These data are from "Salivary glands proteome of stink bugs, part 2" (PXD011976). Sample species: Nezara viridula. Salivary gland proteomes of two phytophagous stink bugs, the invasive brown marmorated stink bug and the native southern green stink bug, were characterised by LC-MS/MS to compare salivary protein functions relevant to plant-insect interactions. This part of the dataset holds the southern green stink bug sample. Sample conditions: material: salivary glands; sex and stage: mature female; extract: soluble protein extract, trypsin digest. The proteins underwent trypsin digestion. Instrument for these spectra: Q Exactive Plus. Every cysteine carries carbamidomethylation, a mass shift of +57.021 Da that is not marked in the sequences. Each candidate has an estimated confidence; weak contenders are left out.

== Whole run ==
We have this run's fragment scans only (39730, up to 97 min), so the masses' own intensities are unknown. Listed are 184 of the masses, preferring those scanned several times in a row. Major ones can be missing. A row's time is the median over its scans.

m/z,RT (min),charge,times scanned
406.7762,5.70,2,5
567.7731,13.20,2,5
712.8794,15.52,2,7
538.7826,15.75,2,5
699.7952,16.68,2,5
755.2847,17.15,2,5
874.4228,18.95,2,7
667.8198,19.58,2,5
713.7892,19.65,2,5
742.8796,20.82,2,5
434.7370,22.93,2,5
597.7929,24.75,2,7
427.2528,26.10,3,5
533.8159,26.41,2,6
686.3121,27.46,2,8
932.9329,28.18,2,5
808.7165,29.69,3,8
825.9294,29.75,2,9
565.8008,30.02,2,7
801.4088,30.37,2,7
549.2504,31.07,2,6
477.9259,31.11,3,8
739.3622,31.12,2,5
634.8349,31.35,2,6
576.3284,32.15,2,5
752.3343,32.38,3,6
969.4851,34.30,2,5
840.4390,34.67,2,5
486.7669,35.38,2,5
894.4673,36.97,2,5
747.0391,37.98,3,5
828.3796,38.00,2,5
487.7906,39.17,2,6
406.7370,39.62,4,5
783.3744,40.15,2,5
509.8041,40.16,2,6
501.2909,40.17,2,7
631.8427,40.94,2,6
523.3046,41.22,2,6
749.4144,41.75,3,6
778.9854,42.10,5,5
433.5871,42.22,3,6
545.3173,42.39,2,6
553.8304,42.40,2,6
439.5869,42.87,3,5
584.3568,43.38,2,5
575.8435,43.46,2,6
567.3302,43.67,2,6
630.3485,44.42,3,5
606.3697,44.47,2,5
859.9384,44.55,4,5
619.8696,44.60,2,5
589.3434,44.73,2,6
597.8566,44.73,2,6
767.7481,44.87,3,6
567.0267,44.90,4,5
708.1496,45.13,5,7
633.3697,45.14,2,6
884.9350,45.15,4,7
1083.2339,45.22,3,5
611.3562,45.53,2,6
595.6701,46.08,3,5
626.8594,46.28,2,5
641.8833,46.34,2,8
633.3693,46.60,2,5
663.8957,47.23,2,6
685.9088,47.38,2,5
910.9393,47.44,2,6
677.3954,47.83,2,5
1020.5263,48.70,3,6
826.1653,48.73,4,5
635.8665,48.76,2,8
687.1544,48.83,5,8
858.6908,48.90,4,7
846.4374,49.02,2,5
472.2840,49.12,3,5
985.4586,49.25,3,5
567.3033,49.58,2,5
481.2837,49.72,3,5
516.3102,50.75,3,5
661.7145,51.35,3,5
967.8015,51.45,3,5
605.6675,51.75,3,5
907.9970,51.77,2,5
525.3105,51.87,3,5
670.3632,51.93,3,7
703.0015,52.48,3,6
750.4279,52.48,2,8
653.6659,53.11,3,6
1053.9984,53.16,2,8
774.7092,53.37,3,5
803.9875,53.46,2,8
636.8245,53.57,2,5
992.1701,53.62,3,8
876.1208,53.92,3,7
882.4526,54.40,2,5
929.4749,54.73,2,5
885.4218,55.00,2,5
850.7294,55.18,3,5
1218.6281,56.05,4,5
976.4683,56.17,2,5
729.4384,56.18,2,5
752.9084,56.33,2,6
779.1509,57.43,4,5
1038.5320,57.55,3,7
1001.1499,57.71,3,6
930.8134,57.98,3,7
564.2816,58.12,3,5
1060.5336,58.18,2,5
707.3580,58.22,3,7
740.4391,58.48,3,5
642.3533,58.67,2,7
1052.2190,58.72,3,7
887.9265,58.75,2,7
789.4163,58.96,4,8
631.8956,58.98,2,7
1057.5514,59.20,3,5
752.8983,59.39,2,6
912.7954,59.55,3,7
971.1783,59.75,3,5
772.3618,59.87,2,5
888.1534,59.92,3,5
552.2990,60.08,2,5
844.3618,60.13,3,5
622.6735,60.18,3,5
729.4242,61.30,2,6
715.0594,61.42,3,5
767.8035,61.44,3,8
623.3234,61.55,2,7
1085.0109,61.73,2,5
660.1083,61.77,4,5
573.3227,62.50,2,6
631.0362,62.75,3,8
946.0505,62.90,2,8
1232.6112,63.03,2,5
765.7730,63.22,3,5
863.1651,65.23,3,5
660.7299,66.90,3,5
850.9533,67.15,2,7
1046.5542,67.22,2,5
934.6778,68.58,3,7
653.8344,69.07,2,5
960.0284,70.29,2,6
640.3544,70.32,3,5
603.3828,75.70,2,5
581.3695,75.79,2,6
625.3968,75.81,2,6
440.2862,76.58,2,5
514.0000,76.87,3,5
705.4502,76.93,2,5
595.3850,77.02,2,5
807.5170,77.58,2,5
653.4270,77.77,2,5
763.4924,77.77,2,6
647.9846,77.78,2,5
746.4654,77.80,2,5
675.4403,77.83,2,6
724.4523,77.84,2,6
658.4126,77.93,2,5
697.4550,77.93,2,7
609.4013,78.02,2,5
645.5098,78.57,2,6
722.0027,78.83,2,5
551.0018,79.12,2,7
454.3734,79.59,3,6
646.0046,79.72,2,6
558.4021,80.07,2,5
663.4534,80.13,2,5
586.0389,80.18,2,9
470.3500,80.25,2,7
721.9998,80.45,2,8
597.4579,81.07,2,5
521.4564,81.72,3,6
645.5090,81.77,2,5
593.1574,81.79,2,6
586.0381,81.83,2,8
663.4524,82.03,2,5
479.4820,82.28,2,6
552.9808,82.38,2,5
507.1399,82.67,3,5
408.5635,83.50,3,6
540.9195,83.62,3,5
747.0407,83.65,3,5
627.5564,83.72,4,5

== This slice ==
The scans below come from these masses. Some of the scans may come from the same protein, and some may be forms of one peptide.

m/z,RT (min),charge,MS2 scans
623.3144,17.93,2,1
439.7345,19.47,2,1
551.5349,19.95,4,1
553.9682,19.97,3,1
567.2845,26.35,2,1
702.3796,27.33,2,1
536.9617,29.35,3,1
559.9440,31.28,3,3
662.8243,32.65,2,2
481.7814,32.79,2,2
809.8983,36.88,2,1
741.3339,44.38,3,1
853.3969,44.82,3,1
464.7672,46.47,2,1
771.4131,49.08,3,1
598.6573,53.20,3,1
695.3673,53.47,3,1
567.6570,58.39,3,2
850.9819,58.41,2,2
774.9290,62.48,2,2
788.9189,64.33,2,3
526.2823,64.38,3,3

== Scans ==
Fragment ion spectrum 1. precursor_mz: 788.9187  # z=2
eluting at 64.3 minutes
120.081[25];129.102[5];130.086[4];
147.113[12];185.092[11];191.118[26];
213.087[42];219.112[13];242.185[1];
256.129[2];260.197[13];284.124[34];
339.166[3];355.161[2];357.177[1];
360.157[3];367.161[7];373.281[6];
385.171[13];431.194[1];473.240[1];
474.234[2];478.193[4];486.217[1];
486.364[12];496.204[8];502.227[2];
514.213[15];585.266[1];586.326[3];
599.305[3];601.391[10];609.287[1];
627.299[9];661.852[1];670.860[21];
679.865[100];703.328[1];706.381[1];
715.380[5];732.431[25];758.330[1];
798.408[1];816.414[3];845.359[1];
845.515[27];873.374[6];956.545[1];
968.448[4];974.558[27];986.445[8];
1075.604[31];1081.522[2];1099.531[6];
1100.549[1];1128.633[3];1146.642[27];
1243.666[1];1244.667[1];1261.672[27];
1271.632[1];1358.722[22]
Best hit: FAPDATEIMDLLLK - near certain, 99%
From: TOG domain-containing protein (NEZAVI_LOCUS12259, A0A9P0HL07)
Peak assignments:
120.081[25] imm F;129.102[5] y1-H2O;130.086[4] y1-NH3;
147.113[12] y1;185.092[11] internal PD-CO;191.118[26] a2;
213.087[42] internal PD;219.112[13] b2;242.185[1] y2-H2O;
256.129[2] n/a;260.197[13] y2;284.124[34] internal APD;
339.166[3] n/a;355.161[2] internal APDA;357.177[1] n/a;
360.157[3] internal IMD;367.161[7] n/a;373.281[6] y3;
385.171[13] internal PDAT;431.194[1] b4;473.240[1] internal IMDL;
474.234[2] a5;478.193[4] n/a;486.217[1] n/a;
486.364[12] y4;496.204[8] n/a;502.227[2] b5;
514.213[15] internal PDATE;585.266[1] b6-H2O;586.326[3] n/a;
599.305[3] n/a;601.391[10] y5;609.287[1] n/a;
627.299[9] internal PDATEI;661.852[1] n/a;670.860[21] y12-H2O^2;
679.865[100] y12^2;703.328[1] n/a;706.381[1] y13-H2O^2;
715.380[5] y13^2;732.431[25] y6;758.330[1] n/a;
798.408[1] n/a;816.414[3] n/a;845.359[1] n/a;
845.515[27] y7;873.374[6] n/a;956.545[1] y8-H2O;
968.448[4] n/a;974.558[27] y8;986.445[8] n/a;
1075.604[31] y9;1081.522[2] n/a;1099.531[6] n/a;
1100.549[1] n/a;1128.633[3] y10-H2O;1146.642[27] y10;
1243.666[1] y11-H2O;1244.667[1] y11-H2O isotope;1261.672[27] y11;
1271.632[1] n/a;1358.722[22] y12

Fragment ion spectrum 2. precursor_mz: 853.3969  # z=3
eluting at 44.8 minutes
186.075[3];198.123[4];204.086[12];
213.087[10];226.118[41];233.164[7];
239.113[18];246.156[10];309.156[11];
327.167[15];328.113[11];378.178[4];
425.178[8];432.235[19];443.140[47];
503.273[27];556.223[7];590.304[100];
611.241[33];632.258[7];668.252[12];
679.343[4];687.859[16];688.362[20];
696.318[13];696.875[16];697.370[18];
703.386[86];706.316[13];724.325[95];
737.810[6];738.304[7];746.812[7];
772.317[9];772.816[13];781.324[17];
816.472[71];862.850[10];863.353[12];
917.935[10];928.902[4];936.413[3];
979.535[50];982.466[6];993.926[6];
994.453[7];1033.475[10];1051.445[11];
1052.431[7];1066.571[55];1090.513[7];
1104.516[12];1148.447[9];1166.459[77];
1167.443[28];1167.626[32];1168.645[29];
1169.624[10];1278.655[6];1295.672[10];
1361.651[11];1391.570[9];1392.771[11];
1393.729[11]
Best hit: THGEGELPDDDPQTSYLISAWAR - near certain, 99%
From: TOG domain-containing protein (NEZAVI_LOCUS12259, A0A9P0HL07)
Peak assignments:
186.075[3] n/a;198.123[4] internal PQ-CO;204.086[12] b4-H2O^2;
213.087[10] internal PD;226.118[41] internal PQ;233.164[7] n/a;
239.113[18] b2;246.156[10] y2;309.156[11] internal PQT-H2O;
327.167[15] internal PQT;328.113[11] internal PDD;378.178[4] n/a;
425.178[8] b4;432.235[19] y3;443.140[47] internal PDDD;
503.273[27] y4;556.223[7] n/a;590.304[100] y5;
611.241[33] b6;632.258[7] b12^2;668.252[12] internal PDDDPQ;
679.343[4] n/a;687.859[16] y12-H2O^2;688.362[20] y12-H2O^2 isotope;
696.318[13] n/a;696.875[16] n/a;697.370[18] n/a;
703.386[86] y6;706.316[13] b7-H2O;724.325[95] b7;
737.810[6] b14-H2O^2;738.304[7] b14-NH3^2;746.812[7] b14^2;
772.317[9] n/a;772.816[13] n/a;781.324[17] b15-H2O^2;
816.472[71] y7;862.850[10] b16-H2O^2;863.353[12] b16-NH3^2;
917.935[10] y16^2;928.902[4] n/a;936.413[3] b9;
979.535[50] y8;982.466[6] n/a;993.926[6] n/a;
994.453[7] n/a;1033.475[10] n/a;1051.445[11] n/a;
1052.431[7] n/a;1066.571[55] y9;1090.513[7] n/a;
1104.516[12] n/a;1148.447[9] b11-H2O;1166.459[77] b11;
1167.443[28] n/a;1167.626[32] n/a;1168.645[29] n/a;
1169.624[10] n/a;1278.655[6] y11-NH3;1295.672[10] y11;
1361.651[11] n/a;1391.570[9] b13;1392.771[11] n/a;
1393.729[11] n/a

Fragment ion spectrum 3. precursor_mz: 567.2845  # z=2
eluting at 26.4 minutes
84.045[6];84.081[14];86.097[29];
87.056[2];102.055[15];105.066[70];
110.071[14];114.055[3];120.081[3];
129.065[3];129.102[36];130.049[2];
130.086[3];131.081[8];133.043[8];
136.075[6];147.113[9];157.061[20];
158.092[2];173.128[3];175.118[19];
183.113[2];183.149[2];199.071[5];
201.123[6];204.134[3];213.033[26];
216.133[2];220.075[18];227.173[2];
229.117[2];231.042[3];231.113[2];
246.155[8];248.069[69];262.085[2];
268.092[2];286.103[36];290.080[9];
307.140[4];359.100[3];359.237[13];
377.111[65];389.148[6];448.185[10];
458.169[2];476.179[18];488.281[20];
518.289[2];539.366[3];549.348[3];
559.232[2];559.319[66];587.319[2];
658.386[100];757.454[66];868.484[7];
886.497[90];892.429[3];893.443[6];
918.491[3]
Best hit: SCEVVAELAR - near certain, 99%
From: TOG domain-containing protein (NEZAVI_LOCUS12259, A0A9P0HL07)
Peak assignments:
84.045[6] imm E-H2O;84.081[14] n/a;86.097[29] imm L/I;
87.056[2] n/a;102.055[15] imm E;105.066[70] n/a;
110.071[14] n/a;114.055[3] n/a;120.081[3] n/a;
129.065[3] n/a;129.102[36] n/a;130.049[2] n/a;
130.086[3] n/a;131.081[8] n/a;133.043[8] imm C(cam);
136.075[6] n/a;147.113[9] n/a;157.061[20] n/a;
158.092[2] y1-NH3;173.128[3] n/a;175.118[19] y1;
183.113[2] n/a;183.149[2] n/a;199.071[5] n/a;
201.123[6] internal EV-CO;204.134[3] n/a;213.033[26] n/a;
216.133[2] n/a;220.075[18] a2;227.173[2] n/a;
229.117[2] internal EV;231.042[3] n/a;231.113[2] n/a;
246.155[8] y2;248.069[69] b2;262.085[2] internal CE-CO;
268.092[2] n/a;286.103[36] n/a;290.080[9] internal CE;
307.140[4] n/a;359.100[3] b3-H2O;359.237[13] y3;
377.111[65] b3;389.148[6] internal CEV;448.185[10] a4;
458.169[2] b4-H2O;476.179[18] b4;488.281[20] y4;
518.289[2] n/a;539.366[3] n/a;549.348[3] n/a;
559.232[2] n/a;559.319[66] y5;587.319[2] n/a;
658.386[100] y6;757.454[66] y7;868.484[7] y8-H2O;
886.497[90] y8;892.429[3] n/a;893.443[6] n/a;
918.491[3] n/a

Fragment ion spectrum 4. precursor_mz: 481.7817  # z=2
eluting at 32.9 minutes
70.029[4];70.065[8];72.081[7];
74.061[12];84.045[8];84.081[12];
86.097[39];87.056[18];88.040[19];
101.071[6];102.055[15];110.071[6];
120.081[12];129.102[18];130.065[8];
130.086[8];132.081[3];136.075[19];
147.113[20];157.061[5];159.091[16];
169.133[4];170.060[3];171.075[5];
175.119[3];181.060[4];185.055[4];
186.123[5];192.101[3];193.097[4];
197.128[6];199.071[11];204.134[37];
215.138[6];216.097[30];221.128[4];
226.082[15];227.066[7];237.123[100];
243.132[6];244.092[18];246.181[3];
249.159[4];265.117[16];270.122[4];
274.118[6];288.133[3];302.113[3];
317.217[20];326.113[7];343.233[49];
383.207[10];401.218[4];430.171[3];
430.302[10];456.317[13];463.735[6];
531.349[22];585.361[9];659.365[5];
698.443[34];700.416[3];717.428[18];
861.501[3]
Best hit: TYLEIPVK - near certain, 99%
From: TOG domain-containing protein (NEZAVI_LOCUS12259, A0A9P0HL07)
Peak assignments:
70.029[4] n/a;70.065[8] imm P;72.081[7] imm V;
74.061[12] a1;84.045[8] imm E-H2O;84.081[12] imm K-NH3;
86.097[39] imm L/I;87.056[18] n/a;88.040[19] n/a;
101.071[6] n/a;102.055[15] imm E;110.071[6] n/a;
120.081[12] n/a;129.102[18] y1-H2O;130.065[8] n/a;
130.086[8] y1-NH3;132.081[3] n/a;136.075[19] imm Y;
147.113[20] y1;157.061[5] n/a;159.091[16] n/a;
169.133[4] internal PV-CO;170.060[3] n/a;171.075[5] n/a;
175.119[3] n/a;181.060[4] n/a;185.055[4] n/a;
186.123[5] n/a;192.101[3] n/a;193.097[4] n/a;
197.128[6] internal PV;199.071[11] n/a;204.134[37] n/a;
215.138[6] internal LE-CO;216.097[30] n/a;221.128[4] n/a;
226.082[15] n/a;227.066[7] n/a;237.123[100] a2;
243.132[6] internal LE;244.092[18] n/a;246.181[3] y2;
249.159[4] n/a;265.117[16] b2;270.122[4] n/a;
274.118[6] n/a;288.133[3] n/a;302.113[3] n/a;
317.217[20] n/a;326.113[7] n/a;343.233[49] y3;
383.207[10] n/a;401.218[4] n/a;430.171[3] n/a;
430.302[10] n/a;456.317[13] y4;463.735[6] n/a;
531.349[22] n/a;585.361[9] y5;659.365[5] n/a;
698.443[34] y6;700.416[3] n/a;717.428[18] n/a;
861.501[3] y7

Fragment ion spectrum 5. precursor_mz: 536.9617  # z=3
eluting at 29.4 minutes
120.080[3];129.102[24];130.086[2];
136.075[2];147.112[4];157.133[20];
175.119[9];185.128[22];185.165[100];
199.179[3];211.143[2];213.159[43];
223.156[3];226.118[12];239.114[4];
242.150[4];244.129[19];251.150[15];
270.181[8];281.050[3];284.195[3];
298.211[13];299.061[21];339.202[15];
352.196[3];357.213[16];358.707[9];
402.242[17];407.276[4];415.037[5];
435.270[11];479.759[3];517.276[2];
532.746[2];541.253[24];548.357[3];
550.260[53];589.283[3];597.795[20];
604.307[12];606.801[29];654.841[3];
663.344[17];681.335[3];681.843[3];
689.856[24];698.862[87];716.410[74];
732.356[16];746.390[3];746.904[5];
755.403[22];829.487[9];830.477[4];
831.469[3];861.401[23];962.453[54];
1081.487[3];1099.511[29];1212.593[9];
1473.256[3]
Best hit: VLAILHTEQSDNLR - near certain, 99%
From: TOG domain-containing protein (NEZAVI_LOCUS12259, A0A9P0HL07)
Peak assignments:
120.080[3] n/a;129.102[24] n/a;130.086[2] n/a;
136.075[2] n/a;147.112[4] n/a;157.133[20] internal LA-CO;
175.119[9] y1;185.128[22] internal LA;185.165[100] a2;
199.179[3] n/a;211.143[2] n/a;213.159[43] b2;
223.156[3] internal LH-CO;226.118[12] n/a;239.114[4] internal HT;
242.150[4] n/a;244.129[19] n/a;251.150[15] internal LH;
270.181[8] n/a;281.050[3] n/a;284.195[3] b3;
298.211[13] internal LAI;299.061[21] n/a;339.202[15] n/a;
352.196[3] internal LHT;357.213[16] n/a;358.707[9] n/a;
402.242[17] y3;407.276[4] n/a;415.037[5] n/a;
435.270[11] internal AILH;479.759[3] n/a;517.276[2] y4;
532.746[2] n/a;541.253[24] y9-H2O^2;548.357[3] n/a;
550.260[53] y9^2;589.283[3] n/a;597.795[20] y10-H2O^2;
604.307[12] y5;606.801[29] y10^2;654.841[3] n/a;
663.344[17] y11^2;681.335[3] n/a;681.843[3] n/a;
689.856[24] y12-H2O^2;698.862[87] y12^2;716.410[74] n/a;
732.356[16] y6;746.390[3] y13-H2O^2;746.904[5] n/a;
755.403[22] y13^2;829.487[9] n/a;830.477[4] n/a;
831.469[3] n/a;861.401[23] y7;962.453[54] y8;
1081.487[3] n/a;1099.511[29] y9;1212.593[9] y10;
1473.256[3] n/a

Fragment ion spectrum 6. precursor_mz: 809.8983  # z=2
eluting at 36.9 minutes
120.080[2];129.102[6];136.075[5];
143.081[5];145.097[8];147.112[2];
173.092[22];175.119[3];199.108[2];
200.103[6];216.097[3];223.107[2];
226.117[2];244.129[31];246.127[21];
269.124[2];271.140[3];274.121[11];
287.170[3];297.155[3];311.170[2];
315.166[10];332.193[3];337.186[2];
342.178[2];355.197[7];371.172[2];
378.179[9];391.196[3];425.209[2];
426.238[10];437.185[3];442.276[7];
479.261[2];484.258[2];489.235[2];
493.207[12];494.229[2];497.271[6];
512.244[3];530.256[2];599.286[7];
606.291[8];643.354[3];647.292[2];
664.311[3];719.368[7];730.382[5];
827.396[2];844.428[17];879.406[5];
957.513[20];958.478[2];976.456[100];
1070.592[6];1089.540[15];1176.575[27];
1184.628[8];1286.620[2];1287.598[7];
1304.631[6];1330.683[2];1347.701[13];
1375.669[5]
Best hit: TAAAQSLPCLLDCAK - near certain, 99%
From: TOG domain-containing protein (NEZAVI_LOCUS12259, A0A9P0HL07)
Peak assignments:
120.080[2] n/a;129.102[6] y1-H2O;136.075[5] n/a;
143.081[5] internal AA;145.097[8] a2;147.112[2] y1;
173.092[22] b2;175.119[3] n/a;199.108[2] n/a;
200.103[6] internal AQ;216.097[3] internal QS;223.107[2] n/a;
226.117[2] b3-H2O;244.129[31] b3;246.127[21] internal CL-CO;
269.124[2] n/a;271.140[3] internal AAQ;274.121[11] internal CL;
287.170[3] a4;297.155[3] b4-H2O;311.170[2] n/a;
315.166[10] b4;332.193[3] n/a;337.186[2] n/a;
342.178[2] internal AAAQ;355.197[7] n/a;371.172[2] internal LPC;
378.179[9] y3;391.196[3] n/a;425.209[2] b5-H2O;
426.238[10] n/a;437.185[3] n/a;442.276[7] n/a;
479.261[2] n/a;484.258[2] internal LPCL;489.235[2] n/a;
493.207[12] y4;494.229[2] n/a;497.271[6] n/a;
512.244[3] b6-H2O;530.256[2] b6;599.286[7] internal PCLLD;
606.291[8] y5;643.354[3] n/a;647.292[2] n/a;
664.311[3] n/a;719.368[7] y6;730.382[5] n/a;
827.396[2] n/a;844.428[17] n/a;879.406[5] y7;
957.513[20] n/a;958.478[2] n/a;976.456[100] y8;
1070.592[6] n/a;1089.540[15] y9;1176.575[27] y10;
1184.628[8] n/a;1286.620[2] y11-H2O;1287.598[7] y11-NH3;
1304.631[6] y11;1330.683[2] n/a;1347.701[13] n/a;
1375.669[5] y12

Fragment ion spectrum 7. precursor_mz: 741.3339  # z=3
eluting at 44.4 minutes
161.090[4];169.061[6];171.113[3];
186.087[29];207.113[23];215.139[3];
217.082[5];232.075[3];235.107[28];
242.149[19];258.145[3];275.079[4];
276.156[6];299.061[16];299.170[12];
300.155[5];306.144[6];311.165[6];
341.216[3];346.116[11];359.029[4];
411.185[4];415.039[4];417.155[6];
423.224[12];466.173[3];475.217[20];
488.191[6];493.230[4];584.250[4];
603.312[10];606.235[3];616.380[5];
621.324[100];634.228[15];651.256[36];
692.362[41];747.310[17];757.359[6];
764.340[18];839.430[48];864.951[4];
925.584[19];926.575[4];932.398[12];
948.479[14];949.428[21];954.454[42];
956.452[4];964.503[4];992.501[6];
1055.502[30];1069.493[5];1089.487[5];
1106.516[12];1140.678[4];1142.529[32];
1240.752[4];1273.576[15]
Best hit: YAACNAIGQMSTDFAPTFEK - near certain, 99%
From: TOG domain-containing protein (NEZAVI_LOCUS12259, A0A9P0HL07)
Peak assignments:
161.090[4] n/a;169.061[6] n/a;171.113[3] internal IG;
186.087[29] internal NA;207.113[23] a2;215.139[3] n/a;
217.082[5] internal TD;232.075[3] internal AC;235.107[28] b2;
242.149[19] internal AIG;258.145[3] y2-H2O;275.079[4] internal CN;
276.156[6] y2;299.061[16] n/a;299.170[12] internal NAI;
300.155[5] n/a;306.144[6] b3;311.165[6] y5^2;
341.216[3] n/a;346.116[11] internal ACN;359.029[4] n/a;
411.185[4] n/a;415.039[4] n/a;417.155[6] internal AACN;
423.224[12] y3;466.173[3] b4;475.217[20] internal PTFE;
488.191[6] n/a;493.230[4] n/a;584.250[4] n/a;
603.312[10] y5-H2O;606.235[3] n/a;616.380[5] n/a;
621.324[100] y5;634.228[15] b6-NH3;651.256[36] b6;
692.362[41] y6;747.310[17] b7-NH3;757.359[6] n/a;
764.340[18] b7;839.430[48] y7;864.951[4] n/a;
925.584[19] n/a;926.575[4] n/a;932.398[12] b9-NH3;
948.479[14] n/a;949.428[21] b9;954.454[42] y8;
956.452[4] n/a;964.503[4] n/a;992.501[6] n/a;
1055.502[30] y9;1069.493[5] n/a;1089.487[5] n/a;
1106.516[12] n/a;1140.678[4] n/a;1142.529[32] y10;
1240.752[4] n/a;1273.576[15] y11

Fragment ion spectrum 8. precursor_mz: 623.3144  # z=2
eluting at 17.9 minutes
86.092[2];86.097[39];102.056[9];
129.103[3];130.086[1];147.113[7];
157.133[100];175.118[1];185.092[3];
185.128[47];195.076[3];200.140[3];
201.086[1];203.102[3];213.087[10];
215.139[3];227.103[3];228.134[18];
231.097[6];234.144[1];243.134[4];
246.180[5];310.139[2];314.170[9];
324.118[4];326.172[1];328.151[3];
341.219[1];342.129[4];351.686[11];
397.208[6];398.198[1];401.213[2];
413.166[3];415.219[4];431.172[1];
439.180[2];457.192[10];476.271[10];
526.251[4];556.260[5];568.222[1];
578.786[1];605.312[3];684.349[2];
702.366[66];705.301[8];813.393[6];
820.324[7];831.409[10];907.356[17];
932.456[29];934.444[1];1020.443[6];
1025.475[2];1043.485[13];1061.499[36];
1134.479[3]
Best hit: AIETEPETEVK - near certain, 99%
From: TOG domain-containing protein (NEZAVI_LOCUS12259, A0A9P0HL07)
Peak assignments:
86.092[2] n/a;86.097[39] imm L/I;102.056[9] imm E;
129.103[3] y1-H2O;130.086[1] y1-NH3;147.113[7] y1;
157.133[100] a2;175.118[1] n/a;185.092[3] n/a;
185.128[47] b2;195.076[3] n/a;200.140[3] n/a;
201.086[1] n/a;203.102[3] internal ET-CO;213.087[10] internal ET-H2O;
215.139[3] internal IE-CO;227.103[3] internal EP;228.134[18] n/a;
231.097[6] internal ET;234.144[1] n/a;243.134[4] internal IE;
246.180[5] y2;310.139[2] internal TEP-H2O;314.170[9] b3;
324.118[4] n/a;326.172[1] n/a;328.151[3] internal TEP;
341.219[1] n/a;342.129[4] n/a;351.686[11] y6^2;
397.208[6] b4-H2O;398.198[1] n/a;401.213[2] n/a;
413.166[3] n/a;415.219[4] b4;431.172[1] n/a;
439.180[2] n/a;457.192[10] internal ETEP;476.271[10] y4;
526.251[4] b5-H2O;556.260[5] internal PETEV;568.222[1] n/a;
578.786[1] y10-H2O^2;605.312[3] y5;684.349[2] y6-H2O;
702.366[66] y6;705.301[8] n/a;813.393[6] y7-H2O;
820.324[7] n/a;831.409[10] y7;907.356[17] n/a;
932.456[29] y8;934.444[1] n/a;1020.443[6] n/a;
1025.475[2] n/a;1043.485[13] y9-H2O;1061.499[36] y9;
1134.479[3] n/a
Looks chimeric with: INISDGSCPER, charge 2, m/z 624.29; its peaks: y1 175.118, b2 228.134, b3 341.219, y3 401.213, y6 705.301, y7 820.324, y8 907.356, y9 1020.443, y10 1134.479

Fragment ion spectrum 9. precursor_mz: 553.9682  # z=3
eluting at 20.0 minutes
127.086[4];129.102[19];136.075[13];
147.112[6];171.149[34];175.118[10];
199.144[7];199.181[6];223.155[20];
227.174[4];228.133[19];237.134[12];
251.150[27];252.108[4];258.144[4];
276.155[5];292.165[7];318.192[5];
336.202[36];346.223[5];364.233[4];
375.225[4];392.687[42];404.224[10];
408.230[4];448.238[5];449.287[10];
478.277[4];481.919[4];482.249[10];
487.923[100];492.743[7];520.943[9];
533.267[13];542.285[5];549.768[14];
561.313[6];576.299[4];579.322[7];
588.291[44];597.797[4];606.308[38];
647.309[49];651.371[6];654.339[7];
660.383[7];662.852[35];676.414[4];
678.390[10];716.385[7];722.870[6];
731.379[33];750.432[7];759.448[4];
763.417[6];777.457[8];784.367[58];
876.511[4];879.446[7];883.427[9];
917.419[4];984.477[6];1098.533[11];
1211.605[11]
Best hit: VVHLLNTVHNETQR - near certain, 99%
From: TOG domain-containing protein (NEZAVI_LOCUS12259, A0A9P0HL07)
Peak assignments:
127.086[4] n/a;129.102[19] n/a;136.075[13] n/a;
147.112[6] n/a;171.149[34] a2;175.118[10] y1;
199.144[7] b2;199.181[6] internal LL-CO;223.155[20] internal HL-CO;
227.174[4] internal LL;228.133[19] internal LN;237.134[12] internal VH;
251.150[27] internal HL;252.108[4] internal HN;258.144[4] n/a;
276.155[5] n/a;292.165[7] n/a;318.192[5] b3-H2O;
336.202[36] b3;346.223[5] n/a;364.233[4] internal HLL;
375.225[4] n/a;392.687[42] y6^2;404.224[10] y3;
408.230[4] n/a;448.238[5] n/a;449.287[10] b4;
478.277[4] internal HLLN;481.919[4] n/a;482.249[10] n/a;
487.923[100] y12^3;492.743[7] y8^2;520.943[9] y13^3;
533.267[13] y4;542.285[5] n/a;549.768[14] y9^2;
561.313[6] n/a;576.299[4] n/a;579.322[7] n/a;
588.291[44] n/a;597.797[4] y10-NH3^2;606.308[38] y10^2;
647.309[49] y5;651.371[6] n/a;654.339[7] y11-NH3^2;
660.383[7] n/a;662.852[35] y11^2;676.414[4] b6;
678.390[10] n/a;716.385[7] n/a;722.870[6] y12-NH3^2;
731.379[33] y12^2;750.432[7] n/a;759.448[4] b7-H2O;
763.417[6] n/a;777.457[8] b7;784.367[58] y6;
876.511[4] n/a;879.446[7] n/a;883.427[9] y7;
917.419[4] n/a;984.477[6] y8;1098.533[11] y9;
1211.605[11] y10

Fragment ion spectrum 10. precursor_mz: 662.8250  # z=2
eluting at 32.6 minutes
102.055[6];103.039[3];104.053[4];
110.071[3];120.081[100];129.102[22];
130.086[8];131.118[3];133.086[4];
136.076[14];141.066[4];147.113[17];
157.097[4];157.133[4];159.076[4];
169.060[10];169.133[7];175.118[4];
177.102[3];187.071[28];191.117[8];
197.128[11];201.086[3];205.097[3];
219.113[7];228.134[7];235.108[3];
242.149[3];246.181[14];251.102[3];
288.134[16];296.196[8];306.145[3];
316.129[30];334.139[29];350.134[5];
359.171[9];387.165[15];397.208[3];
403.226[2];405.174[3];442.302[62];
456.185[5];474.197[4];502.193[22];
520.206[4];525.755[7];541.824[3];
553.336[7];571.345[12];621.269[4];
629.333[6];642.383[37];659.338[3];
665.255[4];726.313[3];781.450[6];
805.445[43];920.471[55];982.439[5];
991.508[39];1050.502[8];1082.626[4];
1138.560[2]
Best hit: EGFADYAEPVVK - near certain, 99%
From: TOG domain-containing protein (NEZAVI_LOCUS12259, A0A9P0HL07)
Peak assignments:
102.055[6] a1;103.039[3] n/a;104.053[4] n/a;
110.071[3] n/a;120.081[100] imm F;129.102[22] y1-H2O;
130.086[8] y1-NH3;131.118[3] n/a;133.086[4] n/a;
136.076[14] imm Y;141.066[4] n/a;147.113[17] y1;
157.097[4] n/a;157.133[4] n/a;159.076[4] a2;
169.060[10] b2-H2O;169.133[7] internal PV-CO;175.118[4] n/a;
177.102[3] internal GF-CO;187.071[28] b2;191.117[8] internal FA-CO;
197.128[11] internal PV;201.086[3] internal AE;205.097[3] internal GF;
219.113[7] internal FA;228.134[7] n/a;235.108[3] internal YA;
242.149[3] n/a;246.181[14] y2;251.102[3] n/a;
288.134[16] n/a;296.196[8] internal PVV;306.145[3] a3;
316.129[30] b3-H2O;334.139[29] b3;350.134[5] internal ADY;
359.171[9] n/a;387.165[15] b4-H2O;397.208[3] internal AEPV;
403.226[2] y7^2;405.174[3] b4;442.302[62] y4;
456.185[5] n/a;474.197[4] n/a;502.193[22] b5-H2O;
520.206[4] b5;525.755[7] n/a;541.824[3] n/a;
553.336[7] y5-H2O;571.345[12] y5;621.269[4] n/a;
629.333[6] n/a;642.383[37] y6;659.338[3] n/a;
665.255[4] b6-H2O;726.313[3] n/a;781.450[6] n/a;
805.445[43] y7;920.471[55] y8;982.439[5] n/a;
991.508[39] y9;1050.502[8] n/a;1082.626[4] n/a;
1138.560[2] n/a

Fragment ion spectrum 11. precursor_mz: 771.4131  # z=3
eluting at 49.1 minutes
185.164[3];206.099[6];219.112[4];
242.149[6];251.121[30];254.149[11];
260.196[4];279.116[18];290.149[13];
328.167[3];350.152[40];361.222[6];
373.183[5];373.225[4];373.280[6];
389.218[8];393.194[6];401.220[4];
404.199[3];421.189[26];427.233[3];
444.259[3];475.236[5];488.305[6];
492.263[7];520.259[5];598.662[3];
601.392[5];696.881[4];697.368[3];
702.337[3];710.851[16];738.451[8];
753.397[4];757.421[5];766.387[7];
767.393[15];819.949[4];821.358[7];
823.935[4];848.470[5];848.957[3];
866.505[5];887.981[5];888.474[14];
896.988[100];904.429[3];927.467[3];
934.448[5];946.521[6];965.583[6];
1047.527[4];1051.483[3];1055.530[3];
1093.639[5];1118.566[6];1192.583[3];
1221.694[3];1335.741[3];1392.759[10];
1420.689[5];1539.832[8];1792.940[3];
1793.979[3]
Best hit: MFAAVPGVFGNQQVQHLDLIK - near certain, 99%
From: TOG domain-containing protein (NEZAVI_LOCUS12259, A0A9P0HL07)
Peak assignments:
185.164[3] n/a;206.099[6] n/a;219.112[4] internal FA;
242.149[6] internal AAV;251.121[30] a2;254.149[11] internal VPG;
260.196[4] y2;279.116[18] b2;290.149[13] internal FAA;
328.167[3] n/a;350.152[40] b3;361.222[6] n/a;
373.183[5] n/a;373.225[4] n/a;373.280[6] y3;
389.218[8] internal FAAV;393.194[6] a4;401.220[4] internal PGVF;
404.199[3] n/a;421.189[26] b4;427.233[3] n/a;
444.259[3] n/a;475.236[5] n/a;488.305[6] y4;
492.263[7] a5;520.259[5] b5;598.662[3] n/a;
601.392[5] y5;696.881[4] y12^2;697.368[3] n/a;
702.337[3] n/a;710.851[16] n/a;738.451[8] y6;
753.397[4] n/a;757.421[5] n/a;766.387[7] n/a;
767.393[15] n/a;819.949[4] y14^2;821.358[7] n/a;
823.935[4] n/a;848.470[5] y15^2;848.957[3] n/a;
866.505[5] y7;887.981[5] y16-H2O^2;888.474[14] y16-NH3^2;
896.988[100] y16^2;904.429[3] n/a;927.467[3] n/a;
934.448[5] n/a;946.521[6] y17^2;965.583[6] y8;
1047.527[4] n/a;1051.483[3] n/a;1055.530[3] n/a;
1093.639[5] y9;1118.566[6] n/a;1192.583[3] n/a;
1221.694[3] y10;1335.741[3] y11;1392.759[10] y12;
1420.689[5] n/a;1539.832[8] y13;1792.940[3] n/a;
1793.979[3] n/a

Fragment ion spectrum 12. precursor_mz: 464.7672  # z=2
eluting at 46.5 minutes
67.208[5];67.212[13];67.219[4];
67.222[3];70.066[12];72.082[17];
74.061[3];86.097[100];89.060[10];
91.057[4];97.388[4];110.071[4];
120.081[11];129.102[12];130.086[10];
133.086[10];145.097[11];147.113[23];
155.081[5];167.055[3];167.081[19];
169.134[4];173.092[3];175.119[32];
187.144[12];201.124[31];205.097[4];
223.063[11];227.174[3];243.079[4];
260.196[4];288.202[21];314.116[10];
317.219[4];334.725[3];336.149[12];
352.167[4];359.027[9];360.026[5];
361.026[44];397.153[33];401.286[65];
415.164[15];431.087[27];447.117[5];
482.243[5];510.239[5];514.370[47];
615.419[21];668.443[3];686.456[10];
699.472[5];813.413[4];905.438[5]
Best hit: [Gln->pyro-Glu]-QMATILLR - near certain, 99%
From: TOG domain-containing protein (NEZAVI_LOCUS12259, A0A9P0HL07)
Peak assignments:
67.208[5] n/a;67.212[13] n/a;67.219[4] n/a;
67.222[3] n/a;70.066[12] n/a;72.082[17] n/a;
74.061[3] imm T;86.097[100] imm L/I;89.060[10] n/a;
91.057[4] n/a;97.388[4] n/a;110.071[4] n/a;
120.081[11] n/a;129.102[12] n/a;130.086[10] n/a;
133.086[10] n/a;145.097[11] internal AT-CO;147.113[23] n/a;
155.081[5] internal AT-H2O;167.055[3] n/a;167.081[19] n/a;
169.134[4] n/a;173.092[3] internal AT;175.119[32] y1;
187.144[12] n/a;201.124[31] n/a;205.097[4] n/a;
223.063[11] n/a;227.174[3] internal IL;243.079[4] b2;
260.196[4] n/a;288.202[21] y2;314.116[10] b3;
317.219[4] n/a;334.725[3] y6-H2O^2;336.149[12] n/a;
352.167[4] n/a;359.027[9] n/a;360.026[5] n/a;
361.026[44] n/a;397.153[33] b4-H2O;401.286[65] y3;
415.164[15] b4;431.087[27] n/a;447.117[5] n/a;
482.243[5] n/a;510.239[5] b5-H2O;514.370[47] y4;
615.419[21] y5;668.443[3] y6-H2O;686.456[10] y6;
699.472[5] n/a;813.413[4] n/a;905.438[5] n/a

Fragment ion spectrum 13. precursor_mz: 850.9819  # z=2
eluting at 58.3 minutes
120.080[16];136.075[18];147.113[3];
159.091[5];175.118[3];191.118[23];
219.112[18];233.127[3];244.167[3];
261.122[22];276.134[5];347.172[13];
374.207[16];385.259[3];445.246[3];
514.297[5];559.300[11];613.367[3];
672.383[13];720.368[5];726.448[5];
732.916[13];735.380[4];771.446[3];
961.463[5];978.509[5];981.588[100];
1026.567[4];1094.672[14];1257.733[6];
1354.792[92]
Best hit: AFQPYLPLVIGPVMR - near certain, 99%
From: TOG domain-containing protein (NEZAVI_LOCUS12259, A0A9P0HL07)
Peak assignments:
120.080[16] imm F;136.075[18] imm Y;147.113[3] n/a;
159.091[5] n/a;175.118[3] y1;191.118[23] a2;
219.112[18] b2;233.127[3] internal PY-CO;244.167[3] n/a;
261.122[22] internal PY;276.134[5] internal FQ;347.172[13] b3;
374.207[16] internal PYL;385.259[3] n/a;445.246[3] n/a;
514.297[5] n/a;559.300[11] y5;613.367[3] n/a;
672.383[13] y6;720.368[5] b6;726.448[5] n/a;
732.916[13] n/a;735.380[4] n/a;771.446[3] y7;
961.463[5] n/a;978.509[5] n/a;981.588[100] y9;
1026.567[4] n/a;1094.672[14] y10;1257.733[6] y11;
1354.792[92] y12

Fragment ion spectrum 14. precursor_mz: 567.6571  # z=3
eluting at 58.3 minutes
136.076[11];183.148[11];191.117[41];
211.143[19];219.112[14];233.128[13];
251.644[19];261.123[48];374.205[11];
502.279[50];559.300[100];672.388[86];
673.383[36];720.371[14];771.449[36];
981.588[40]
Same neutral mass as scan 13, at another charge and at about the same time. Shared peaks include that scan's b2, b6, y5, y6, y7 and y9.
Best hit: AFQPYLPLVIGPVMR - very likely, 90%
From: TOG domain-containing protein (NEZAVI_LOCUS12259, A0A9P0HL07)
Peak assignments:
136.076[11] imm Y;183.148[11] internal LP-CO;191.117[41] a2;
211.143[19] internal LP;219.112[14] b2;233.128[13] internal PY-CO;
251.644[19] y4^2;261.123[48] internal PY;374.205[11] internal PYL;
502.279[50] y4;559.300[100] y5;672.388[86] y6;
673.383[36] n/a;720.371[14] b6;771.449[36] y7;
981.588[40] y9

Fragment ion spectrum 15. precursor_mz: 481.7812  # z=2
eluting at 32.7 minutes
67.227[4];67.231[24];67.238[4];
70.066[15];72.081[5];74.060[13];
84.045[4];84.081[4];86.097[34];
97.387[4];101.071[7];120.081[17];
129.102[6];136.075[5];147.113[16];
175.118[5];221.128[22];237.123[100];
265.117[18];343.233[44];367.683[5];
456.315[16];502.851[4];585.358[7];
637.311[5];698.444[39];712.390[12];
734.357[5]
Same precursor as scan 4 and at about the same time. Recurring here: that scan's b2, y1, y3, y4, y5 and y6.
Best hit: TYLEIPVK - near certain, 99%
From: TOG domain-containing protein (NEZAVI_LOCUS12259, A0A9P0HL07)
Peak assignments:
67.227[4] n/a;67.231[24] n/a;67.238[4] n/a;
70.066[15] imm P;72.081[5] imm V;74.060[13] a1;
84.045[4] imm E-H2O;84.081[4] imm K-NH3;86.097[34] imm L/I;
97.387[4] n/a;101.071[7] n/a;120.081[17] n/a;
129.102[6] y1-H2O;136.075[5] imm Y;147.113[16] y1;
175.118[5] n/a;221.128[22] n/a;237.123[100] a2;
265.117[18] b2;343.233[44] y3;367.683[5] n/a;
456.315[16] y4;502.851[4] n/a;585.358[7] y5;
637.311[5] n/a;698.444[39] y6;712.390[12] n/a;
734.357[5] n/a

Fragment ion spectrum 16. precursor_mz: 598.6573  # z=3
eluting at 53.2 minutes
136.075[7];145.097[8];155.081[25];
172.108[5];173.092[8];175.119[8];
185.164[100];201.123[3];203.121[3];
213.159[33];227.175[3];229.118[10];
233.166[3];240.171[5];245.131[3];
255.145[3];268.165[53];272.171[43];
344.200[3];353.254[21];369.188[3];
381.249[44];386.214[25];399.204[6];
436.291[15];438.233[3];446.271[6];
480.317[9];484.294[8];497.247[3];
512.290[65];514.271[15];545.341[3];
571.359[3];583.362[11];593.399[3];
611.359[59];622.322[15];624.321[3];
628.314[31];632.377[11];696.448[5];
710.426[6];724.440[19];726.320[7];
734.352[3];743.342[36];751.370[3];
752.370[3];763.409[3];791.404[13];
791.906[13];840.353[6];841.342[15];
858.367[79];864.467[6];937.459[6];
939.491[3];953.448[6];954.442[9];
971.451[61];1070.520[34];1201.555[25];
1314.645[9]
Best hit: VIPGLLMVLDDNQNPR - near certain, 99%
From: TOG domain-containing protein (NEZAVI_LOCUS12259, A0A9P0HL07)
Peak assignments:
136.075[7] n/a;145.097[8] n/a;155.081[25] internal PG;
172.108[5] n/a;173.092[8] n/a;175.119[8] y1;
185.164[100] a2;201.123[3] internal LD-CO;203.121[3] n/a;
213.159[33] b2;227.175[3] internal LL;229.118[10] internal LD;
233.166[3] n/a;240.171[5] n/a;245.131[3] internal LM;
255.145[3] y2-NH3;268.165[53] internal IPG;272.171[43] y2;
344.200[3] internal LMV;353.254[21] n/a;369.188[3] y3-NH3;
381.249[44] internal IPGL;386.214[25] y3;399.204[6] n/a;
436.291[15] n/a;438.233[3] n/a;446.271[6] n/a;
480.317[9] b5;484.294[8] n/a;497.247[3] y4-NH3;
512.290[65] internal PGLLM;514.271[15] y4;545.341[3] n/a;
571.359[3] n/a;583.362[11] n/a;593.399[3] b6;
611.359[59] internal PGLLMV;622.322[15] n/a;624.321[3] n/a;
628.314[31] y5;632.377[11] n/a;696.448[5] a7;
710.426[6] n/a;724.440[19] b7;726.320[7] y6-NH3;
734.352[3] n/a;743.342[36] y6;751.370[3] n/a;
752.370[3] n/a;763.409[3] n/a;791.404[13] y14^2;
791.906[13] y14^2 isotope;840.353[6] y7-H2O;841.342[15] y7-NH3;
858.367[79] y7;864.467[6] n/a;937.459[6] n/a;
939.491[3] n/a;953.448[6] y8-H2O;954.442[9] n/a;
971.451[61] y8;1070.520[34] y9;1201.555[25] y10;
1314.645[9] y11

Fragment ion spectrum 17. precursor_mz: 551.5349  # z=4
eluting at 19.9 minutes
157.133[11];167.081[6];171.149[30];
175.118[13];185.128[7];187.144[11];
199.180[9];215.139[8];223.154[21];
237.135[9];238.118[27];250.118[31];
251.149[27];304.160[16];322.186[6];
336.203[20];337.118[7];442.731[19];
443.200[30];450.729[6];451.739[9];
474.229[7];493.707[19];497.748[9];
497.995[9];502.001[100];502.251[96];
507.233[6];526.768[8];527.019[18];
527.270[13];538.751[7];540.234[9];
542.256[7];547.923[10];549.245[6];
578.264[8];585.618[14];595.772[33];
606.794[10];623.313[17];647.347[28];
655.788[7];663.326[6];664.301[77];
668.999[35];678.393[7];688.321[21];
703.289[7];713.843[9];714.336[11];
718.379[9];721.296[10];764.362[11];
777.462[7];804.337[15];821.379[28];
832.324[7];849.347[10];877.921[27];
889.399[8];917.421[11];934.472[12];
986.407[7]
Compared with scan 9, this peptide measures about 543.23 Da heavier. Recurring here: scan 9's b3, b7 and y1. Shifted by that mass, divided by the ion's charge: that scan's y6^2 to 664.301 (y10^2 here), y8^2 to 764.362 (y12^2 here), y9^2 to 821.379 (y13^2 here), y10^2 to 877.921 (y14^2 here), y11^2 to 934.472 (y15^2 here).
Best hit: VVHLLNTVHNETQREEER - near certain, 99%
From: TOG domain-containing protein (NEZAVI_LOCUS12259, A0A9P0HL07)
Peak assignments:
157.133[11] n/a;167.081[6] n/a;171.149[30] a2;
175.118[13] y1;185.128[7] n/a;187.144[11] n/a;
199.180[9] n/a;215.139[8] n/a;223.154[21] n/a;
237.135[9] n/a;238.118[27] n/a;250.118[31] n/a;
251.149[27] n/a;304.160[16] y2;322.186[6] n/a;
336.203[20] b3;337.118[7] n/a;442.731[19] n/a;
443.200[30] y10^3;450.729[6] n/a;451.739[9] n/a;
474.229[7] y7^2;493.707[19] n/a;497.748[9] n/a;
497.995[9] n/a;502.001[100] y16^4;502.251[96] y16^4 isotope;
507.233[6] n/a;526.768[8] y17^4;527.019[18] y17^4 isotope;
527.270[13] y17^4 2nd isotope;538.751[7] y8^2;540.234[9] n/a;
542.256[7] n/a;547.923[10] y13^3;549.245[6] n/a;
578.264[8] n/a;585.618[14] y14^3;595.772[33] y9^2;
606.794[10] n/a;623.313[17] y15^3;647.347[28] n/a;
655.788[7] y10-NH3^2;663.326[6] n/a;664.301[77] y10^2;
668.999[35] y16^3;678.393[7] n/a;688.321[21] n/a;
703.289[7] n/a;713.843[9] n/a;714.336[11] n/a;
718.379[9] n/a;721.296[10] n/a;764.362[11] y12^2;
777.462[7] b7;804.337[15] n/a;821.379[28] y13^2;
832.324[7] n/a;849.347[10] n/a;877.921[27] y14^2;
889.399[8] n/a;917.421[11] n/a;934.472[12] y15^2;
986.407[7] n/a

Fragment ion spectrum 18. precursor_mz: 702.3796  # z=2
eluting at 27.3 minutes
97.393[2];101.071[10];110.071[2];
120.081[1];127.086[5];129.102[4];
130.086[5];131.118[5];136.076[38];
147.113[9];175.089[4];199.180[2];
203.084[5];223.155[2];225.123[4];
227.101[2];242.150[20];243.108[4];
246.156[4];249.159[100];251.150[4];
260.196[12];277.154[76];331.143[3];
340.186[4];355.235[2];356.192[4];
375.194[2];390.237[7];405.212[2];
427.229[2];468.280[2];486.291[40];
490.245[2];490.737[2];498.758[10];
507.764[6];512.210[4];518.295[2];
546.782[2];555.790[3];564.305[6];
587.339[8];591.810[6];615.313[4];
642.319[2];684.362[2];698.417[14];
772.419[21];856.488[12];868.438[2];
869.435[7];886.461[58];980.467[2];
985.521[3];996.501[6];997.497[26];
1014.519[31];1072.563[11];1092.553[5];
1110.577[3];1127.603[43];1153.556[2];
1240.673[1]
Best hit: YIIQNANTPELK - near certain, 99%
From: TOG domain-containing protein (NEZAVI_LOCUS12259, A0A9P0HL07)
Peak assignments:
97.393[2] n/a;101.071[10] imm Q;110.071[2] n/a;
120.081[1] n/a;127.086[5] n/a;129.102[4] y1-H2O;
130.086[5] y1-NH3;131.118[5] n/a;136.076[38] imm Y;
147.113[9] y1;175.089[4] n/a;199.180[2] n/a;
203.084[5] n/a;223.155[2] n/a;225.123[4] n/a;
227.101[2] internal PE;242.150[20] internal IQ;243.108[4] internal QN;
246.156[4] n/a;249.159[100] a2;251.150[4] n/a;
260.196[12] y2;277.154[76] b2;331.143[3] n/a;
340.186[4] internal PEL;355.235[2] internal IIQ;356.192[4] internal IQN;
375.194[2] n/a;390.237[7] b3;405.212[2] n/a;
427.229[2] internal IQNA;468.280[2] y4-H2O;486.291[40] y4;
490.245[2] n/a;490.737[2] n/a;498.758[10] y9-H2O^2;
507.764[6] y9^2;512.210[4] n/a;518.295[2] b4;
546.782[2] n/a;555.790[3] y10-NH3^2;564.305[6] y10^2;
587.339[8] y5;591.810[6] n/a;615.313[4] b5-NH3;
642.319[2] n/a;684.362[2] y6-NH3;698.417[14] n/a;
772.419[21] y7;856.488[12] n/a;868.438[2] n/a;
869.435[7] y8-NH3;886.461[58] y8;980.467[2] n/a;
985.521[3] n/a;996.501[6] y9-H2O;997.497[26] n/a;
1014.519[31] y9;1072.563[11] n/a;1092.553[5] n/a;
1110.577[3] y10-NH3;1127.603[43] y10;1153.556[2] n/a;
1240.673[1] n/a
Looks chimeric with: AMQSEGTPLLEAR, charge 2, m/z 701.85; its peaks: b2 203.084, y2 246.156, b3 331.143, y6 698.417, y8 856.488, y10 1072.563

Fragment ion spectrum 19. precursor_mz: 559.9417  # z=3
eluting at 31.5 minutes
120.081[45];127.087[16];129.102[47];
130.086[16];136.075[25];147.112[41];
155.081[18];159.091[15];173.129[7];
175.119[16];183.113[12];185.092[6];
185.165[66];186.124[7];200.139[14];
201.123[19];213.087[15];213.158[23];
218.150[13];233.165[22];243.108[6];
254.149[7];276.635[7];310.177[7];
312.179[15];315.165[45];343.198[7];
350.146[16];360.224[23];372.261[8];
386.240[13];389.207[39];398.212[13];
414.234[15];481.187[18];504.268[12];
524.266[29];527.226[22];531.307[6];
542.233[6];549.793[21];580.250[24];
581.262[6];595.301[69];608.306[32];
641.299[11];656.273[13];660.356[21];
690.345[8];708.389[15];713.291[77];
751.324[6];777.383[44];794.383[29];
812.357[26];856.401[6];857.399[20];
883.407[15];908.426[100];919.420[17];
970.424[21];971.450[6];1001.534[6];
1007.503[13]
Best hit: HAALMAISAVGEGCYK - near certain, 99%
From: TOG domain-containing protein (NEZAVI_LOCUS12259, A0A9P0HL07)
Peak assignments:
120.081[45] n/a;127.087[16] n/a;129.102[47] y1-H2O;
130.086[16] y1-NH3;136.075[25] imm Y;147.112[41] y1;
155.081[18] n/a;159.091[15] n/a;173.129[7] n/a;
175.119[16] n/a;183.113[12] n/a;185.092[6] n/a;
185.165[66] n/a;186.124[7] n/a;200.139[14] n/a;
201.123[19] n/a;213.087[15] n/a;213.158[23] n/a;
218.150[13] n/a;233.165[22] n/a;243.108[6] n/a;
254.149[7] n/a;276.635[7] n/a;310.177[7] y2;
312.179[15] n/a;315.165[45] internal SAVG;343.198[7] internal AISA;
350.146[16] n/a;360.224[23] n/a;372.261[8] n/a;
386.240[13] n/a;389.207[39] b8-H2O^2;398.212[13] b8^2;
414.234[15] n/a;481.187[18] n/a;504.268[12] n/a;
524.266[29] b5;527.226[22] y4;531.307[6] n/a;
542.233[6] n/a;549.793[21] n/a;580.250[24] n/a;
581.262[6] n/a;595.301[69] b6;608.306[32] n/a;
641.299[11] n/a;656.273[13] y5;660.356[21] n/a;
690.345[8] n/a;708.389[15] b7;713.291[77] y6;
751.324[6] n/a;777.383[44] n/a;794.383[29] n/a;
812.357[26] y7;856.401[6] n/a;857.399[20] n/a;
883.407[15] y8;908.426[100] n/a;919.420[17] n/a;
970.424[21] y9;971.450[6] n/a;1001.534[6] n/a;
1007.503[13] n/a
Looks chimeric with: LVNWSCTLK, charge 2, m/z 560.80; its peaks: b2 213.158, y5 608.306, y6 794.383, y7 908.426, y8 1007.503

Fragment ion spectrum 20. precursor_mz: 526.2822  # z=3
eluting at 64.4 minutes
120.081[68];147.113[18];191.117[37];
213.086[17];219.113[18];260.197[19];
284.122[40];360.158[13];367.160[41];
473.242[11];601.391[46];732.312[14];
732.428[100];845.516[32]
The same neutral mass as scan 1, at another charge and at about the same time. Recurring here: scan 1's b2, y1, y2, y5, y6 and y7.
Best hit: FAPDATEIMDLLLK - very likely, 90%
From: TOG domain-containing protein (NEZAVI_LOCUS12259, A0A9P0HL07)
Peak assignments:
120.081[68] imm F;147.113[18] y1;191.117[37] a2;
213.086[17] internal PD;219.113[18] b2;260.197[19] y2;
284.122[40] internal APD;360.158[13] internal IMD;367.160[41] n/a;
473.242[11] internal IMDL;601.391[46] y5;732.312[14] b7;
732.428[100] y6;845.516[32] y7

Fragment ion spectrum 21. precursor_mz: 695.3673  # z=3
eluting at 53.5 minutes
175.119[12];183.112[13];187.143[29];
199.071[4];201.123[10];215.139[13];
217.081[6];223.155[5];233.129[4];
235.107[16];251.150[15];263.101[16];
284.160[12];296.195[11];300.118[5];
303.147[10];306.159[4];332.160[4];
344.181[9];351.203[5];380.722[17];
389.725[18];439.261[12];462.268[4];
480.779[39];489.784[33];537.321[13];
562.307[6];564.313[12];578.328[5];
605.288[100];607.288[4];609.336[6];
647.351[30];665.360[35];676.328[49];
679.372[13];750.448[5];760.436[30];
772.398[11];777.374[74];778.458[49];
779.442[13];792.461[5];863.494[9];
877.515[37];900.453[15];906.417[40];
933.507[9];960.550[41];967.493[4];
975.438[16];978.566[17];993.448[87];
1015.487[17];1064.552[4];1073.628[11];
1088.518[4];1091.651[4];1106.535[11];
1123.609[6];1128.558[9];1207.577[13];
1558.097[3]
Best hit: HLALETIVTLSETAPAMMR - near certain, 99%
From: TOG domain-containing protein (NEZAVI_LOCUS12259, A0A9P0HL07)
Peak assignments:
175.119[12] y1;183.112[13] internal VT-H2O;187.143[29] internal TI-CO;
199.071[4] internal SE-H2O;201.123[10] internal VT;215.139[13] internal TI;
217.081[6] internal SE;223.155[5] a2;233.129[4] n/a;
235.107[16] n/a;251.150[15] b2;263.101[16] n/a;
284.160[12] n/a;296.195[11] n/a;300.118[5] n/a;
303.147[10] y5^2;306.159[4] y2;332.160[4] n/a;
344.181[9] internal LET;351.203[5] n/a;380.722[17] b7-H2O^2;
389.725[18] b7^2;439.261[12] b8^2;462.268[4] n/a;
480.779[39] b9-H2O^2;489.784[33] b9^2;537.321[13] b10-H2O^2;
562.307[6] n/a;564.313[12] b5;578.328[5] n/a;
605.288[100] y5;607.288[4] n/a;609.336[6] n/a;
647.351[30] b6-H2O;665.360[35] b6;676.328[49] y6;
679.372[13] n/a;750.448[5] n/a;760.436[30] b7-H2O;
772.398[11] n/a;777.374[74] y7;778.458[49] n/a;
779.442[13] n/a;792.461[5] n/a;863.494[9] n/a;
877.515[37] b8;900.453[15] n/a;906.417[40] y8;
933.507[9] n/a;960.550[41] b9-H2O;967.493[4] n/a;
975.438[16] y9-H2O;978.566[17] b9;993.448[87] y9;
1015.487[17] n/a;1064.552[4] n/a;1073.628[11] b10-H2O;
1088.518[4] y10-H2O;1091.651[4] b10;1106.535[11] y10;
1123.609[6] n/a;1128.558[9] n/a;1207.577[13] y11;
1558.097[3] n/a

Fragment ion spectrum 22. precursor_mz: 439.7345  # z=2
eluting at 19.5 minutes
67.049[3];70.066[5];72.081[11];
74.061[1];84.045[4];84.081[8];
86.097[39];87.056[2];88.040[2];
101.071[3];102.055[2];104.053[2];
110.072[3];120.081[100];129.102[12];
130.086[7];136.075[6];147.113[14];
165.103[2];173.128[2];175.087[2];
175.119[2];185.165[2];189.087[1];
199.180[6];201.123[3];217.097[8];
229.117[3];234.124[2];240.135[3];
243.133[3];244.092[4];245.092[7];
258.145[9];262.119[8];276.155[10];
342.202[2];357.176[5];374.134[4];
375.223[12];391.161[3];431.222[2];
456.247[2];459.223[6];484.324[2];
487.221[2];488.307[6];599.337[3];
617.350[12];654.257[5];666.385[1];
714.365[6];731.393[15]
Best hit: FNELVEK - near certain, 99%
From: TOG domain-containing protein (NEZAVI_LOCUS12259, A0A9P0HL07)
Peak assignments:
67.049[3] n/a;70.066[5] n/a;72.081[11] imm V;
74.061[1] n/a;84.045[4] imm E-H2O;84.081[8] imm K-NH3;
86.097[39] imm L/I;87.056[2] imm N;88.040[2] n/a;
101.071[3] n/a;102.055[2] imm E;104.053[2] n/a;
110.072[3] n/a;120.081[100] imm F;129.102[12] y1-H2O;
130.086[7] y1-NH3;136.075[6] n/a;147.113[14] y1;
165.103[2] n/a;173.128[2] n/a;175.087[2] n/a;
175.119[2] n/a;185.165[2] n/a;189.087[1] n/a;
199.180[6] n/a;201.123[3] internal VE-CO;217.097[8] n/a;
229.117[3] internal VE;234.124[2] a2;240.135[3] n/a;
243.133[3] internal EL;244.092[4] internal NE;245.092[7] b2-NH3;
258.145[9] y2-H2O;262.119[8] b2;276.155[10] y2;
342.202[2] internal ELV;357.176[5] internal NEL;374.134[4] b3-NH3;
375.223[12] y3;391.161[3] b3;431.222[2] precursor-NH3^2;
456.247[2] internal NELV;459.223[6] n/a;484.324[2] n/a;
487.221[2] b4-NH3;488.307[6] y4;599.337[3] y5-H2O;
617.350[12] y5;654.257[5] n/a;666.385[1] n/a;
714.365[6] y6-NH3;731.393[15] y6

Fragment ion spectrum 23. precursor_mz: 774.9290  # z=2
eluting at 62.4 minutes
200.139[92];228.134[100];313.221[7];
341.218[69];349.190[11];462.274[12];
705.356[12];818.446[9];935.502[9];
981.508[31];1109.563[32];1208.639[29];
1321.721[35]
Best hit: NILVQYLNEIMAK - near certain, 99%
From: TOG domain-containing protein (NEZAVI_LOCUS12259, A0A9P0HL07)
Peak assignments:
200.139[92] a2;228.134[100] b2;313.221[7] a3;
341.218[69] b3;349.190[11] y3;462.274[12] y4;
705.356[12] y6;818.446[9] y7;935.502[9] n/a;
981.508[31] y8;1109.563[32] y9;1208.639[29] y10;
1321.721[35] y11

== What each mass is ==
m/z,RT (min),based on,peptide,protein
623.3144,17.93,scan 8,AIETEPETEVK,TOG domain-containing protein (A0A9P0HL07)
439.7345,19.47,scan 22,FNELVEK,TOG domain-containing protein (A0A9P0HL07)
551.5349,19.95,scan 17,VVHLLNTVHNETQREEER,TOG domain-containing protein (A0A9P0HL07)
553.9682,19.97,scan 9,VVHLLNTVHNETQR,TOG domain-containing protein (A0A9P0HL07)
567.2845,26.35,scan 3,SCEVVAELAR,TOG domain-containing protein (A0A9P0HL07)
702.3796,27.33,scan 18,YIIQNANTPELK,TOG domain-containing protein (A0A9P0HL07)
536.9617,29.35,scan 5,VLAILHTEQSDNLR,TOG domain-containing protein (A0A9P0HL07)
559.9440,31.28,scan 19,HAALMAISAVGEGCYK,TOG domain-containing protein (A0A9P0HL07)
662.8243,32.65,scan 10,EGFADYAEPVVK,TOG domain-containing protein (A0A9P0HL07)
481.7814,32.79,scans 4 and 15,TYLEIPVK,TOG domain-containing protein (A0A9P0HL07)
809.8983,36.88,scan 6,TAAAQSLPCLLDCAK,TOG domain-containing protein (A0A9P0HL07)
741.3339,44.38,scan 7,YAACNAIGQMSTDFAPTFEK,TOG domain-containing protein (A0A9P0HL07)
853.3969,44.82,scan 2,THGEGELPDDDPQTSYLISAWAR,TOG domain-containing protein (A0A9P0HL07)
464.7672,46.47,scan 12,[Gln->pyro-Glu]-QMATILLR,TOG domain-containing protein (A0A9P0HL07)
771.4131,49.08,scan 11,MFAAVPGVFGNQQVQHLDLIK,TOG domain-containing protein (A0A9P0HL07)
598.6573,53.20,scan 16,VIPGLLMVLDDNQNPR,TOG domain-containing protein (A0A9P0HL07)
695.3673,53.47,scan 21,HLALETIVTLSETAPAMMR,TOG domain-containing protein (A0A9P0HL07)
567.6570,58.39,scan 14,AFQPYLPLVIGPVMR,TOG domain-containing protein (A0A9P0HL07)
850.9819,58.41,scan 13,AFQPYLPLVIGPVMR,TOG domain-containing protein (A0A9P0HL07)
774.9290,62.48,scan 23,NILVQYLNEIMAK,TOG domain-containing protein (A0A9P0HL07)
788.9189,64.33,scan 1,FAPDATEIMDLLLK,TOG domain-containing protein (A0A9P0HL07)
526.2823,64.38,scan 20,FAPDATEIMDLLLK,TOG domain-containing protein (A0A9P0HL07)

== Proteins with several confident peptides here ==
- Scans 1, 2, 3, 4, 5, 6, 7, 8, 9, 10, 11, 12, 13, 14, 15, 16, 17, 18, 19, 20, 21, 22 and 23: 20 peptides of TOG domain-containing protein (NEZAVI_LOCUS12259, A0A9P0HL07). These scans cover residues 29-36, 39-64, 90-103, 106-115, 151-171, 276-294, 376-391, 417-436, 442-457, 476-488, 497-503, 540-551, 573-609, 617-631, 693-704, 720-734 and 755-765 of its 1097 residues.